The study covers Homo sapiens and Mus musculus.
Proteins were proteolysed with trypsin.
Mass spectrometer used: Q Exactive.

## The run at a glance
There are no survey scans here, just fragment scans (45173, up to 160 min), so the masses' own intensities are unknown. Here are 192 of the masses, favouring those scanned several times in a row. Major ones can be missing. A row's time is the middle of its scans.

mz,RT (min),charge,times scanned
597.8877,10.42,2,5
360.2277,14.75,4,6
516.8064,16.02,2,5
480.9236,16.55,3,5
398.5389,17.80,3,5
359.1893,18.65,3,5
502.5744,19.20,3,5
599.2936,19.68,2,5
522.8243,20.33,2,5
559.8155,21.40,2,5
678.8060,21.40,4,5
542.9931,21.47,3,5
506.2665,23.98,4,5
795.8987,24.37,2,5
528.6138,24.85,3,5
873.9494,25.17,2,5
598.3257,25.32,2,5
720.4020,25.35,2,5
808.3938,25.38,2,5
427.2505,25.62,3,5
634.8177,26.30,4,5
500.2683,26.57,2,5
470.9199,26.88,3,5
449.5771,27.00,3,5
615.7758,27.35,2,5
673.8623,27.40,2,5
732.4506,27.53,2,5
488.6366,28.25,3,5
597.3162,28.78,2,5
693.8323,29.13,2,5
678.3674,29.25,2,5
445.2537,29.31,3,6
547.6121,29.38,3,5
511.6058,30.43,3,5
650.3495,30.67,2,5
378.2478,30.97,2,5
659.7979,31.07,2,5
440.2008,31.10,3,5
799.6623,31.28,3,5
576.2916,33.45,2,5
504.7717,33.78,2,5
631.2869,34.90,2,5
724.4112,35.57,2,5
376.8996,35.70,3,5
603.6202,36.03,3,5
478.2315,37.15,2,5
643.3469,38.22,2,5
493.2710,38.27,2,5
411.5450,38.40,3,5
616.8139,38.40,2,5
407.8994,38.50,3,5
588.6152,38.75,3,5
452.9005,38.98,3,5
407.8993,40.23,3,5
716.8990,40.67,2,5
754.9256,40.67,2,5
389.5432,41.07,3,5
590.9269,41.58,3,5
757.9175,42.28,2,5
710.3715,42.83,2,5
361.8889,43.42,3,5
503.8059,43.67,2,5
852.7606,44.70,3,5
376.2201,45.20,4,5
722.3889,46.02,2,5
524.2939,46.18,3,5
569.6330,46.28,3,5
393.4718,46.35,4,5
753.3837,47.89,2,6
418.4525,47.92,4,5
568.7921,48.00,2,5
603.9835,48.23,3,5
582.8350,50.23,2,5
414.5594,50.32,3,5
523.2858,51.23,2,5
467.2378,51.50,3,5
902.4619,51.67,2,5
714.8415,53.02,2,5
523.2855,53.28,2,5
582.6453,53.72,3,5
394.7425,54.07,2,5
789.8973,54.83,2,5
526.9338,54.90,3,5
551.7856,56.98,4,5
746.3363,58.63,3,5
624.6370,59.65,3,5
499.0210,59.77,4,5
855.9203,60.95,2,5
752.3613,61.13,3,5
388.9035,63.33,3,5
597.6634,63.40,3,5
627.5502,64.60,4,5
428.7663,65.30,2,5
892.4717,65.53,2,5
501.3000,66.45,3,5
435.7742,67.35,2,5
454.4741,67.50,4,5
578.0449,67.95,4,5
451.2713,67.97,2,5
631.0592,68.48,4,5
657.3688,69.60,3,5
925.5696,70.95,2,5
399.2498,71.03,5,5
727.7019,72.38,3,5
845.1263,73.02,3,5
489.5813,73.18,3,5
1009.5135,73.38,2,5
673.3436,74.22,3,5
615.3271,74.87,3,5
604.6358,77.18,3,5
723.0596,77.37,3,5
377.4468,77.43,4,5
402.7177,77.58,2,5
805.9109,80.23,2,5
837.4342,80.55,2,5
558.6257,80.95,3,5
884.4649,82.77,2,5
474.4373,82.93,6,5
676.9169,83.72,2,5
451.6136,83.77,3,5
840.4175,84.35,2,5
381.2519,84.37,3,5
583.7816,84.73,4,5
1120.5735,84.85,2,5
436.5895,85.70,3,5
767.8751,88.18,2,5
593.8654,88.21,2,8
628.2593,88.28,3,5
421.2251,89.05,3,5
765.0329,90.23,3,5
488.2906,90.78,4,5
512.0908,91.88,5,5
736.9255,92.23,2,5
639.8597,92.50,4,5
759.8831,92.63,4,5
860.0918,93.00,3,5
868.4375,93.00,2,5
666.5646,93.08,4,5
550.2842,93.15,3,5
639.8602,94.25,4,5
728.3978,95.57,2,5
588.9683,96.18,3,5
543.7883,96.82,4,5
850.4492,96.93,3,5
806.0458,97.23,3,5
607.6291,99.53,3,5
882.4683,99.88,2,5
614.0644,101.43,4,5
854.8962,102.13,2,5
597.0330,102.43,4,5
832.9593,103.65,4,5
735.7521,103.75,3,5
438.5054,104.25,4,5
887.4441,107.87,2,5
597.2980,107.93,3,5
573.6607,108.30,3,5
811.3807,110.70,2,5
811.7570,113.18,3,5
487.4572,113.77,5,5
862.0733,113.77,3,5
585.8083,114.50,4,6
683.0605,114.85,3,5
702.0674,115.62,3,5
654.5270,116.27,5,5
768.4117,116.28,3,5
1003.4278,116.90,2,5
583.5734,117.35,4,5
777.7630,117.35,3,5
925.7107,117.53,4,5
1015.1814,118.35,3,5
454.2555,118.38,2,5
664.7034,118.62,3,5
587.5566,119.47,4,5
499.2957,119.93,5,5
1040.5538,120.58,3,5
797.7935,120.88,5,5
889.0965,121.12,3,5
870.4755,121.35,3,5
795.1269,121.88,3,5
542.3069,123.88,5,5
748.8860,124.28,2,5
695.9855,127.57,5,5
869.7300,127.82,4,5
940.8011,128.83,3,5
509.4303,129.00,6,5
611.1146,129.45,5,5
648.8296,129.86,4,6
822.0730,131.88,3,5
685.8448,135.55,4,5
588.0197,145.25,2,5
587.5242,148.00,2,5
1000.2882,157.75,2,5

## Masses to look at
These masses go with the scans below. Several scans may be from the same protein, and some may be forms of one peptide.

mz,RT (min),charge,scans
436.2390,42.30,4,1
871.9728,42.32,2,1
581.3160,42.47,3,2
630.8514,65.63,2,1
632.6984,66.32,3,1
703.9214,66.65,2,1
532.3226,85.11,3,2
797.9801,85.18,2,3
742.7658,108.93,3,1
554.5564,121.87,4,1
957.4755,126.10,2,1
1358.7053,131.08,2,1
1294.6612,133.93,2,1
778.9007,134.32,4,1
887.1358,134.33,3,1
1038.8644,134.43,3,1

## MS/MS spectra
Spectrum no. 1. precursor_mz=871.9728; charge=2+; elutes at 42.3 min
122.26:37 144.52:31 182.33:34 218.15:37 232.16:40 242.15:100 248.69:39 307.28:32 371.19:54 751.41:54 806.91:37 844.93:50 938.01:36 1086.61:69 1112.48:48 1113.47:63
Top hit: IQEVGEPSKEEKAVAK as its M+1 isotope - 80%
Matched peaks: 218.15 [y2], 242.15 [b2], 371.19 [b3], 1086.61 [y10]

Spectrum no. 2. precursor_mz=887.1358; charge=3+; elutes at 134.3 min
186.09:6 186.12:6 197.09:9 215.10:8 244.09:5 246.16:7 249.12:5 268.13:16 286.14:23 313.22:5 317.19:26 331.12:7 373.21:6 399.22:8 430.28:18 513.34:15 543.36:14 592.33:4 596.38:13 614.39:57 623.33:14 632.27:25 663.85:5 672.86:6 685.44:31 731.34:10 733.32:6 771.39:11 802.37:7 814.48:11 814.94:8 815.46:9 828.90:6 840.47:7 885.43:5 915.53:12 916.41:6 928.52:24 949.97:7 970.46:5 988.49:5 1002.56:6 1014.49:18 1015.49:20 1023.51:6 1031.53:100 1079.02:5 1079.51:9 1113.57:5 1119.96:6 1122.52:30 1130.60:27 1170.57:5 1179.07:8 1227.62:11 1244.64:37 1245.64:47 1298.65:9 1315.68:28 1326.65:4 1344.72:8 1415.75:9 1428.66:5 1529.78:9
Top hit: KLASLTPGFSGADVANVCNEAALIAAR - 99%
Matched peaks: 186.09 [int. AN], 215.10 [int. DV], 244.09 [int. NE], 246.16 [y2], 286.14 [int. ADV], 313.22 [b3], 317.19 [y3], 331.12 [int. SGAD], 373.21 [int. ASLT], 399.22 [y8-NH3++], 430.28 [y4], 513.34 [b5], 543.36 [y5], 596.38 [b6-H2O], 614.39 [b6], 623.33 [b13++], 663.85 [b14-H2O++], 672.86 [b14++], 685.44 [y7], 814.48 [y8], 814.94 [b17++], 915.53 [b9], 928.52 [y9], 1002.56 [b10], 1014.49 [y10-NH3], 1023.51 [b21++], 1031.53 [y10], 1113.57 [y11-NH3], 1244.64 [y12], 1245.64 [b13], 1298.65 [y13-NH3], 1315.68 [y13], 1344.72 [b14], 1415.75 [b15], 1529.78 [b16]

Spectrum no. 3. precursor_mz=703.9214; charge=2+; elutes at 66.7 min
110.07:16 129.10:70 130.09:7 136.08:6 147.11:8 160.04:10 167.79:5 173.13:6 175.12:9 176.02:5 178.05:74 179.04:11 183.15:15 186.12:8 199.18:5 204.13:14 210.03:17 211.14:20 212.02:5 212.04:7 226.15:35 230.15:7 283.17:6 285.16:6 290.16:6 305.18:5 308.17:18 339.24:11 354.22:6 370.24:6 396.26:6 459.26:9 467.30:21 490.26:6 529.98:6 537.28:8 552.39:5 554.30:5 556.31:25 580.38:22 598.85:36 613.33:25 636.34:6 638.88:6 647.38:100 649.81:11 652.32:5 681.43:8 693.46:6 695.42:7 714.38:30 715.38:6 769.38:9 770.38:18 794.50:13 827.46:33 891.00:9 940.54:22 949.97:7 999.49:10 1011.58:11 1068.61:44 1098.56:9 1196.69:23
Top hit: IPKGAILTGPPGTGK - 99%
Matched peaks: 129.10 [y1-H2O], 130.09 [y1-NH3], 147.11 [y1], 183.15 [a2], 186.12 [y2-H2O], 204.13 [y2], 211.14 [b2], 226.15 [int. PK], 283.17 [int. PKG], 305.18 [y3], 339.24 [b3], 354.22 [int. PKGA], 370.24 [int. KGAI], 396.26 [b4], 459.26 [y5], 467.30 [b5], 552.39 [a6], 556.31 [y6], 580.38 [b6], 598.85 [y13++], 613.33 [y7], 647.38 [y14++], 693.46 [b7], 714.38 [y8], 827.46 [y9], 940.54 [y10], 1011.58 [y11], 1068.61 [y12], 1196.69 [y13]

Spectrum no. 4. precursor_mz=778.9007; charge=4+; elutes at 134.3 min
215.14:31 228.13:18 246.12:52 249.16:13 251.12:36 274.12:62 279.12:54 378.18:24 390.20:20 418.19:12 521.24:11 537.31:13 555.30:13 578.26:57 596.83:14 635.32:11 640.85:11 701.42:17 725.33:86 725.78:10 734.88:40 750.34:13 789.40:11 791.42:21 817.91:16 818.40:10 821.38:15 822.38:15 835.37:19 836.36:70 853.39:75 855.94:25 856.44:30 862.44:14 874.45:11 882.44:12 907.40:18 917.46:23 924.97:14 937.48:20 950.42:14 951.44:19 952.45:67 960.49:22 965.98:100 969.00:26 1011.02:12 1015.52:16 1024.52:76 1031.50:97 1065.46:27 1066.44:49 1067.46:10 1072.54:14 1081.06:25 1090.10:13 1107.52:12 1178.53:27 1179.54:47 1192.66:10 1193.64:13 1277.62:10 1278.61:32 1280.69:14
Top hit: ITTGAQDDLRKVTQSAYAQIVQFGMNEK - 90%
Matched peaks: 215.14 [b2], 390.20 [y3], 418.19 [y7-H2O++], 521.24 [y4], 578.26 [y5], 640.85 [b12-H2O++], 725.33 [y6], 835.37 [y7-H2O], 836.36 [y7-NH3], 853.39 [y7], 924.97 [b17++], 952.45 [y8], 960.49 [b18++], 1015.52 [b19-H2O++], 1024.52 [b19++], 1072.54 [b20-NH3++], 1081.06 [b20++], 1280.69 [b12-H2O]

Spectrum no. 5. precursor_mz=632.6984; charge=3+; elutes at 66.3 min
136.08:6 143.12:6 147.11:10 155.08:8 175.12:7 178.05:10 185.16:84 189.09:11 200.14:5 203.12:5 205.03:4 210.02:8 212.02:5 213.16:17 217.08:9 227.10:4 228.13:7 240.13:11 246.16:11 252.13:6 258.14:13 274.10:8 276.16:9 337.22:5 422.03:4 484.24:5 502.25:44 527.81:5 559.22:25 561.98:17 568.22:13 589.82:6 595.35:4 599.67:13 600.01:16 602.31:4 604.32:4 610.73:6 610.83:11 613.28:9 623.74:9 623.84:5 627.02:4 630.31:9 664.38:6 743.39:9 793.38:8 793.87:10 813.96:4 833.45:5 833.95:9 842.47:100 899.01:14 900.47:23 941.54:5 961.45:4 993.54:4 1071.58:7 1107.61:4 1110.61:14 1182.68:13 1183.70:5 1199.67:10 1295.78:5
Top hit: VIGGLEKKTQVLQPEEK - 99%
Matched peaks: 147.11 [y1], 185.16 [a2], 200.14 [int. QV-CO], 213.16 [b2], 227.10 [int. PE], 228.13 [int. QV], 258.14 [y2-H2O], 276.16 [y2], 484.24 [y4-H2O], 502.25 [y4], 527.81 [b10++], 561.98 [y15+++], 599.67 [y16+++], 613.28 [y5-NH3], 627.02 [precursor-NH3+++], 630.31 [y5], 664.38 [y11++], 743.39 [y6], 813.96 [y14++], 833.45 [y15-H2O++], 833.95 [y15-NH3++], 842.47 [y7], 899.01 [y16++], 1071.58 [y9], 1199.67 [y10]

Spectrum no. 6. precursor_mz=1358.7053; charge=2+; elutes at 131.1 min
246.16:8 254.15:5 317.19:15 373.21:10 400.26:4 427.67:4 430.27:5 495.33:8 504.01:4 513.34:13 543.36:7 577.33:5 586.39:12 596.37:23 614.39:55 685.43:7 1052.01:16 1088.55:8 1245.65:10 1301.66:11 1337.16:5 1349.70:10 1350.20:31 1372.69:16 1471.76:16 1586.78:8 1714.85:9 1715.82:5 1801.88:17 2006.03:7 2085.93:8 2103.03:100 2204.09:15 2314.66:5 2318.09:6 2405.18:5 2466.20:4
Against scan 2, this peptide measures about 57.01 Da heavier. Shared peaks include that scan's b5, b6, b13, y2, y3, y4, y5 and y7. Shifted by that mass, divided by the ion's charge: that scan's b21++ to 1052.01, y10 to 1088.55, y12 to 1301.66, y13 to 1372.69.
Top hit: KLASLTPGFSGADVANVC(+57.02)NEAALIAAR - 99%
Matched peaks: 246.16 [y2], 317.19 [y3], 373.21 [int. ASLT], 400.26 [b4], 430.27 [y4], 495.33 [b5-H2O], 513.34 [b5], 543.36 [y5], 586.39 [a6], 596.37 [b6-H2O], 614.39 [b6], 685.43 [y7], 1052.01 [b21++], 1088.55 [y10], 1245.65 [b13], 1301.66 [y12], 1349.70 [precursor-H2O++], 1350.20 [precursor-NH3++], 1372.69 [y13], 1471.76 [y14], 1586.78 [y15], 1714.85 [y17], 1801.88 [y18], 2103.03 [b21], 2204.09 [y22]

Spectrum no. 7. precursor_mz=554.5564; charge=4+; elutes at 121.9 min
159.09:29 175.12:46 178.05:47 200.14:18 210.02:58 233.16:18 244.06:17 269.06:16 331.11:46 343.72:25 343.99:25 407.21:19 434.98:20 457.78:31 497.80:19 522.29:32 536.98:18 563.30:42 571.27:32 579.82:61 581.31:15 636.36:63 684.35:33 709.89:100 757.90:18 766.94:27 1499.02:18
Top hit: KNAPC(+57.02)ILFIDEIDAVGRKR - 99%
Matched peaks: 175.12 [y1], 343.72 [y6++], 457.78 [y8++], 571.27 [b5], 579.82 [y10++], 636.36 [y11++], 684.35 [b6], 709.89 [y12++]

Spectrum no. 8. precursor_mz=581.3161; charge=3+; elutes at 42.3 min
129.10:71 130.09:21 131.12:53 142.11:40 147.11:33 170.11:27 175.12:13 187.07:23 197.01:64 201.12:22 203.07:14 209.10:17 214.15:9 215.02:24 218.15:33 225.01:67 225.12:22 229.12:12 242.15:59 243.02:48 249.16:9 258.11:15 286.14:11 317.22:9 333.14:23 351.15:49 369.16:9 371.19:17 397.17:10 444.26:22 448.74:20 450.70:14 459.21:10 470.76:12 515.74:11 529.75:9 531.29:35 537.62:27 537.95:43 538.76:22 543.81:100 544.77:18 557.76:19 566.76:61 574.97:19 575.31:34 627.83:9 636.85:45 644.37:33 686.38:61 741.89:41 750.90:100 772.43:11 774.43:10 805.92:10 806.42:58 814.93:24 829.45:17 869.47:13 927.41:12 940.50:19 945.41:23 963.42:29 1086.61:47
Top hit: IQEVGEPSKEEKAVAK - 99%
Matched peaks: 129.10 [y1-H2O], 130.09 [y1-NH3], 147.11 [y1], 187.07 [int. GE], 201.12 [y2-NH3], 214.15 [a2], 218.15 [y2], 225.12 [b2-NH3], 229.12 [int. EV], 242.15 [b2], 258.11 [int. QE], 286.14 [int. EVG], 317.22 [y3], 371.19 [b3], 543.81 [y10++], 575.31 [precursor-H2O+++], 627.83 [y12-H2O++], 636.85 [y12++], 686.38 [y13++], 741.89 [y14-H2O++], 750.90 [y14++], 774.43 [y7], 805.92 [y15-H2O++], 806.42 [y15-NH3++], 814.93 [y15++], 1086.61 [y10]

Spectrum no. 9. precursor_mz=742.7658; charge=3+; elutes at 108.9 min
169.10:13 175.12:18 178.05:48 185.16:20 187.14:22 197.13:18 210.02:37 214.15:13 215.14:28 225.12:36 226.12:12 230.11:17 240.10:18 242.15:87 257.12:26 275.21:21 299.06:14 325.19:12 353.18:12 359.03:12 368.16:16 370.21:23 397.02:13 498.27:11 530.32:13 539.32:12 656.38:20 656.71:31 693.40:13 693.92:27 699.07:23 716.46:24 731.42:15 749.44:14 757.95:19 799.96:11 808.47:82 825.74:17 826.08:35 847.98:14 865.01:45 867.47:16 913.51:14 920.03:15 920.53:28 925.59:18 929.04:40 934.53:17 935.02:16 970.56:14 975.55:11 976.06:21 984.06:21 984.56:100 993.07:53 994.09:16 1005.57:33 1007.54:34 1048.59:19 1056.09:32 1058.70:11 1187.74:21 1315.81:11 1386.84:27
Top hit: LQQQLTQAQETLKSLGALKK - 99%
Matched peaks: 187.14 [int. LT-CO], 197.13 [int. LT-H2O], 214.15 [a2], 215.14 [int. LT], 225.12 [b2-NH3], 230.11 [int. TQ], 242.15 [b2], 257.12 [int. QQ], 275.21 [y2], 353.18 [b3-NH3], 370.21 [b3], 498.27 [b4], 693.92 [y13++], 716.46 [y7], 749.44 [y14-NH3++], 757.95 [y14++], 799.96 [y15-NH3++], 808.47 [y15++], 865.01 [y16++], 920.03 [y17-H2O++], 920.53 [y17-NH3++], 929.04 [y17++], 984.06 [y18-H2O++], 984.56 [y18-NH3++], 993.07 [y18++], 1048.59 [y19-NH3++], 1058.70 [y10], 1187.74 [y11], 1386.84 [y13]

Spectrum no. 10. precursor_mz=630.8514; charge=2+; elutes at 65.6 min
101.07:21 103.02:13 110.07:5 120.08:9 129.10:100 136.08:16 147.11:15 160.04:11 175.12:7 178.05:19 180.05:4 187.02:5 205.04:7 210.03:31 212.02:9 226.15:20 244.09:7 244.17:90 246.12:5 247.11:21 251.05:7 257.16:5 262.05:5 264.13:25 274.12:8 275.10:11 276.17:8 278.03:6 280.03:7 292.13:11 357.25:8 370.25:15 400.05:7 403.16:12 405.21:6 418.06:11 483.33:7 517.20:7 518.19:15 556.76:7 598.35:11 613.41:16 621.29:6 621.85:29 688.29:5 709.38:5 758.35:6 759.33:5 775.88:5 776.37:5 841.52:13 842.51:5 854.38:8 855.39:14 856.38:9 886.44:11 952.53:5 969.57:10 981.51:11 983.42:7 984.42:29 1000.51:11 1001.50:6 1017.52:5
Top hit: QYQDLGAKIPK - 99%
Matched peaks: 101.07 [a1], 129.10 [y1-H2O], 136.08 [imm Y], 147.11 [y1], 226.15 [y2-H2O], 244.09 [int. QD], 244.17 [y2], 257.16 [int. GAK], 264.13 [a2], 274.12 [b2-H2O], 275.10 [b2-NH3], 292.13 [b2], 357.25 [y3], 370.25 [int. LGAK], 403.16 [b3-NH3], 517.20 [b4-H2O], 518.19 [b4-NH3], 613.41 [y6], 621.85 [precursor-H2O++], 688.29 [b6-NH3], 758.35 [b7-H2O], 759.33 [b7-NH3], 776.37 [b7], 841.52 [y8], 886.44 [b8-H2O], 952.53 [y9-NH3], 969.57 [y9], 1000.51 [b9-NH3]

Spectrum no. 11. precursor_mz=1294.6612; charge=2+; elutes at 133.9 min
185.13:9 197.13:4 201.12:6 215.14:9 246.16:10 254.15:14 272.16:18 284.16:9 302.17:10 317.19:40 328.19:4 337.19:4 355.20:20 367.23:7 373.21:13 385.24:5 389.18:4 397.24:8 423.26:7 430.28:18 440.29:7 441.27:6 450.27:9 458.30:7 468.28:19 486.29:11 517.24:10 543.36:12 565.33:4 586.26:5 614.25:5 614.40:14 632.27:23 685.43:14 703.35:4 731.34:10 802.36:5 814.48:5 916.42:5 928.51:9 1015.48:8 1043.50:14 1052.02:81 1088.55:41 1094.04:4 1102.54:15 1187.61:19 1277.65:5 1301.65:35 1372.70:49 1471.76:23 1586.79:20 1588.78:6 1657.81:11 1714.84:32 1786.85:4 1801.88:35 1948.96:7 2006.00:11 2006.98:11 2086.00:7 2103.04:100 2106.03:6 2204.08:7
Relative to scan 2, this peptide measures about 71.08 Da lighter. Recurring here: scan 2's y2, y3, y4, y5, y7, y8 and y9.
Top hit: LASLTPGFSGADVANVC(+57.02)NEAALIAAR - 99%
Matched peaks: 185.13 [b2], 197.13 [int. LT-H2O], 201.12 [int. SL], 215.14 [int. LT], 246.16 [y2], 254.15 [b3-H2O], 272.16 [b3], 284.16 [int. SLT-H2O], 302.17 [int. SLT], 317.19 [y3], 367.23 [b4-H2O], 373.21 [int. ASLT], 385.24 [b4], 389.18 [int. PGFS], 430.28 [y4], 458.30 [a5], 468.28 [b5-H2O], 486.29 [b5], 517.24 [int. PGFSGA], 543.36 [y5], 565.33 [b6-H2O], 614.40 [y6], 685.43 [y7], 814.48 [y8], 928.51 [y9], 1043.50 [y21-NH3++], 1052.02 [y21++], 1088.55 [y10], 1094.04 [y22-NH3++], 1102.54 [y22++], 1187.61 [y11], 1301.65 [y12], 1372.70 [y13], 1471.76 [y14], 1586.79 [y15], 1657.81 [y16], 1714.84 [y17], 1801.88 [y18], 1948.96 [y19], 2006.00 [y20], 2086.00 [y21-NH3], 2103.04 [y21], 2204.08 [y22]

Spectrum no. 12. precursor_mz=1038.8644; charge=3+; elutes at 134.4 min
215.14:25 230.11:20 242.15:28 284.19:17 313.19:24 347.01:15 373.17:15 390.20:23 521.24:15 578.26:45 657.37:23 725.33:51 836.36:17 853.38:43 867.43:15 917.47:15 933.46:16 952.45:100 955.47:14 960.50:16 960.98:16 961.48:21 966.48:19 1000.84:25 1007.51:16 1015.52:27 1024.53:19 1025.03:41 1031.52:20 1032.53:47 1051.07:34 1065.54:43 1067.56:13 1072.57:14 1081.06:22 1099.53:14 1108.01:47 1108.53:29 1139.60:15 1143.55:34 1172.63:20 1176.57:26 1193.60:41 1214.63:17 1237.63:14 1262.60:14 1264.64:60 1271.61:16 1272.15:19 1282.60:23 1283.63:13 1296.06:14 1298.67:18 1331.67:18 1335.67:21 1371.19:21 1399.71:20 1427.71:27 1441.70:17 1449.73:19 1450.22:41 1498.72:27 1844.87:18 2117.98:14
Top hit: ITTGAQDDLRKVTQSAYAQIVQFGMNEK as its M+2 isotope - 45%; or ITTGAQ(+0.98)DDLRKVTQSAYAQIVQFGMNEK as its M+1 isotope - 25%; or ITTGAQDDLRKVTQ(+0.98)SAYAQIVQFGMNEK as its M+1 isotope - 20%
Matched peaks for the first candidate: 215.14 [b2], 230.11 [int. TQ], 242.15 [int. QI], 313.19 [int. AQI], 373.17 [y3-NH3], 390.20 [y3], 521.24 [y4], 578.26 [y5], 725.33 [y6], 836.36 [y7-NH3], 853.38 [y7], 952.45 [y8], 960.50 [b18++], 1015.52 [b19-H2O++], 1024.53 [b19++], 1025.03 [b19++ isotope], 1032.53 [precursor-NH3+++], 1065.54 [y9], 1072.57 [b20-NH3++], 1081.06 [b20++], 1176.57 [y10-NH3], 1193.60 [y10], 1264.64 [y11], 1427.71 [y12], 1449.73 [y26++], 1498.72 [y13]

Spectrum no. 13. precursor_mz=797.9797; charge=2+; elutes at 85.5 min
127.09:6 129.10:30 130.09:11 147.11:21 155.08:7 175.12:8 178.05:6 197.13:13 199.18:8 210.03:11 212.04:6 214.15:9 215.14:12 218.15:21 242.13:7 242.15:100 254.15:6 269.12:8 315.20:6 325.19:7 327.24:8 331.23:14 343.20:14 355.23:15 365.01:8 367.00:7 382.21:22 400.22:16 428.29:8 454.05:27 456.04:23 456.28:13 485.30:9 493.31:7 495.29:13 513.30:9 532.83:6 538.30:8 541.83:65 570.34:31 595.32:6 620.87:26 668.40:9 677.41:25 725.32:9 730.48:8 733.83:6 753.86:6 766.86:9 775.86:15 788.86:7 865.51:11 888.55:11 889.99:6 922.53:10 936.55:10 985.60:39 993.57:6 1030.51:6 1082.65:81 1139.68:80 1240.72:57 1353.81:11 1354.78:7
Top hit: GAILTGPPGTGKTLLAK - 99%
Matched peaks: 127.09 [int. GP-CO], 129.10 [y1-H2O], 130.09 [y1-NH3], 147.11 [y1], 155.08 [int. GP], 197.13 [int. LT-H2O], 214.15 [a3], 215.14 [int. LT], 218.15 [y2], 242.15 [b3], 327.24 [a4], 331.23 [y3], 355.23 [b4], 428.29 [a5], 456.28 [b5], 485.30 [a6], 493.31 [y10++], 495.29 [b6-H2O], 513.30 [b6], 532.83 [y11-H2O++], 538.30 [int. PPGTGK], 541.83 [y11++], 570.34 [y12++], 620.87 [y13++], 668.40 [y14-H2O++], 677.41 [y14++], 730.48 [y7], 888.55 [y9], 985.60 [y10], 1082.65 [y11], 1139.68 [y12], 1240.72 [y13], 1353.81 [y14]

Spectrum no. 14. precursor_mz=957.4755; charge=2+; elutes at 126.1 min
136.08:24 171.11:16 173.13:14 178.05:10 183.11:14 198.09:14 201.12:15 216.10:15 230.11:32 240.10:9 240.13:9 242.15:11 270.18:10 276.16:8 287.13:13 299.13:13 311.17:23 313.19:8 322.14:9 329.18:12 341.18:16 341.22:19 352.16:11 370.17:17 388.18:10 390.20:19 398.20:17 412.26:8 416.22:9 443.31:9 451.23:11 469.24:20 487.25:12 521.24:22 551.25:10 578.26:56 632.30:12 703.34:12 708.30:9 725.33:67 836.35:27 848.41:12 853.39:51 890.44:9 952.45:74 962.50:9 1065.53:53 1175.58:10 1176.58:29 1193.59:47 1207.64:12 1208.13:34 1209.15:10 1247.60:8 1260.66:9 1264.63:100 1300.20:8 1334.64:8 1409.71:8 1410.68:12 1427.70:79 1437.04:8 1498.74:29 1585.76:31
Against scan 4, the neutral mass is about 1198.64 Da lighter. The peaks in common include scan 4's y3, y4, y5, y6, y7 and y8.
Top hit: VTQSAYAQIVQFGMNEK - 99%
Matched peaks: 136.08 [imm Y], 173.13 [a2], 183.11 [b2-H2O], 198.09 [int. QS-H2O], 201.12 [b2], 216.10 [int. QS], 230.11 [int. TQ], 242.15 [int. QI], 276.16 [y2], 287.13 [int. QSA], 311.17 [b3-H2O], 313.19 [int. AQI], 322.14 [int. SAY], 329.18 [b3], 341.22 [int. QIV], 388.18 [int. TQSA], 390.20 [y3], 398.20 [b4-H2O], 412.26 [int. AQIV], 416.22 [b4], 469.24 [b5-H2O], 487.25 [b5], 521.24 [y4], 578.26 [y5], 632.30 [b6-H2O], 703.34 [b7-H2O], 708.30 [y6-NH3], 725.33 [y6], 836.35 [y7-NH3], 848.41 [y15-H2O++], 853.39 [y7], 952.45 [y8], 962.50 [b9], 1065.53 [y9], 1175.58 [y10-H2O], 1176.58 [y10-NH3], 1193.59 [y10], 1247.60 [y11-NH3], 1264.63 [y11], 1409.71 [y12-H2O], 1410.68 [y12-NH3], 1427.70 [y12], 1498.74 [y13], 1585.76 [y14]

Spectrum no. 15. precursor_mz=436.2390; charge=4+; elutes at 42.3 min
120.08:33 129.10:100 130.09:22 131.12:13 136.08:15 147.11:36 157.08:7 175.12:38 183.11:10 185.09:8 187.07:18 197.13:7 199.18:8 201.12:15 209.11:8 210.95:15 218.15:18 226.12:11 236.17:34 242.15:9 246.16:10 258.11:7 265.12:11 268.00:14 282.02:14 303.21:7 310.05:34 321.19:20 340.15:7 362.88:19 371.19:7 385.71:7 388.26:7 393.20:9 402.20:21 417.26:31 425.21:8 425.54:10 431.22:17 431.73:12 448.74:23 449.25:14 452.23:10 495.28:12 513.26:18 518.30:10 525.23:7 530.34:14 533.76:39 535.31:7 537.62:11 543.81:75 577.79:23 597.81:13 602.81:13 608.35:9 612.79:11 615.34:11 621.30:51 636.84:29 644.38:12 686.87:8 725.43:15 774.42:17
The same neutral mass as scan 8, in a different charge state and at about the same time. Recurring here: that scan's b2, b3, y1, y2, y7, y10++ and y12++.
Top hit: IQEVGEPSKEEKAVAK - 99%
Matched peaks: 129.10 [y1-H2O], 130.09 [y1-NH3], 147.11 [y1], 201.12 [y2-NH3], 218.15 [y2], 242.15 [b2], 362.88 [y10+++], 371.19 [b3], 388.26 [y4], 431.73 [precursor-H2O++++], 452.23 [b12+++], 495.28 [y9++], 543.81 [y10++], 636.84 [y12++], 774.42 [y7]

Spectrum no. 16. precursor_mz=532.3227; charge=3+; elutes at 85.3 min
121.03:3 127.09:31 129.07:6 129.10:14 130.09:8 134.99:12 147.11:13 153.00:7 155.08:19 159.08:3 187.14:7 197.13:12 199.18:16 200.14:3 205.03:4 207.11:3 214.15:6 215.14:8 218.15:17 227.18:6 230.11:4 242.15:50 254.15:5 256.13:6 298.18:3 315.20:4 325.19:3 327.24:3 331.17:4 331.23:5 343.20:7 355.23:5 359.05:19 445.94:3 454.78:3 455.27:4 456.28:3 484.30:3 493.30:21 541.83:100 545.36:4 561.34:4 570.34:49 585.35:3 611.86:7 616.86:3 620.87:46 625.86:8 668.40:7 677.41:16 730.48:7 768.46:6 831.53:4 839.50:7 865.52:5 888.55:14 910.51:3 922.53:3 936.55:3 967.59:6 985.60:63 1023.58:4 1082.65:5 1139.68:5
Same neutral mass as scan 13, at another charge and at about the same time. Recurring here: scan 13's y10, y10++, y11, y11++, y12, y12++, y13++ and y14++.
Top hit: GAILTGPPGTGKTLLAK - 99%
Matched peaks: 127.09 [int. GP-CO], 129.07 [b2], 129.10 [y1-H2O], 130.09 [y1-NH3], 147.11 [y1], 155.08 [int. GP], 159.08 [int. TG], 187.14 [int. LT-CO], 197.13 [int. LT-H2O], 199.18 [int. IL-CO], 200.14 [y2-H2O], 214.15 [a3], 215.14 [int. LT], 218.15 [y2], 227.18 [int. IL], 242.15 [b3], 256.13 [int. TGP], 327.24 [a4], 331.23 [y3], 355.23 [b4], 456.28 [b5], 484.30 [y10-H2O++], 493.30 [y10++], 541.83 [y11++], 545.36 [y5], 561.34 [y12-H2O++], 570.34 [y12++], 611.86 [y13-H2O++], 620.87 [y13++], 668.40 [y14-H2O++], 677.41 [y14++], 730.48 [y7], 831.53 [y8], 888.55 [y9], 967.59 [y10-H2O], 985.60 [y10], 1082.65 [y11], 1139.68 [y12]

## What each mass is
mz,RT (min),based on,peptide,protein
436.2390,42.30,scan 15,IQEVGEPSKEEKAVAK,SEC62
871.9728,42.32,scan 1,IQEVGEPSKEEKAVAK as its M+1 isotope (uncertain),"SEC62, if the peptide is right"
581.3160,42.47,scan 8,IQEVGEPSKEEKAVAK,SEC62
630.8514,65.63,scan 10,QYQDLGAKIPK,AFG3L2 (or a close relative)
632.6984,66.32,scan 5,VIGGLEKKTQVLQPEEK,AFG3L2
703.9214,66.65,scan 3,IPKGAILTGPPGTGK,AFG3L2
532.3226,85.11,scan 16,GAILTGPPGTGKTLLAK,AFG3L2
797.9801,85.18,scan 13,GAILTGPPGTGKTLLAK,AFG3L2
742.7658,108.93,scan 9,LQQQLTQAQETLKSLGALKK,TBL2
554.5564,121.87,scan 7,KNAPC(+57.02)ILFIDEIDAVGRKR,AFG3L2
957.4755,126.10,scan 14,VTQSAYAQIVQFGMNEK,AFG3L2
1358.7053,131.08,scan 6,KLASLTPGFSGADVANVC(+57.02)NEAALIAAR,AFG3L2
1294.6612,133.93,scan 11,LASLTPGFSGADVANVC(+57.02)NEAALIAAR,AFG3L2
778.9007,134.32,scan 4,ITTGAQDDLRKVTQSAYAQIVQFGMNEK,AFG3L2
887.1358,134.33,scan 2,KLASLTPGFSGADVANVCNEAALIAAR,AFG3L2
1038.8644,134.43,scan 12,ITTGAQDDLRKVTQSAYAQIVQFGMNEK as its M+2 isotope (uncertain),AFG3L2

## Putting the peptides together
- Scans 2, 3, 4, 5, 6, 7, 10, 11, 12, 13, 14 and 16: 9 peptides of Mitochondrial inner membrane m-AAA protease component AFG3L2 (AFG3L2, Q9Y4W6). These scans cover residues 332-359, 398-416, 508-534, 552-568 and 642-669 of its 797 residues. 1 of the peptides could also come from a close relative.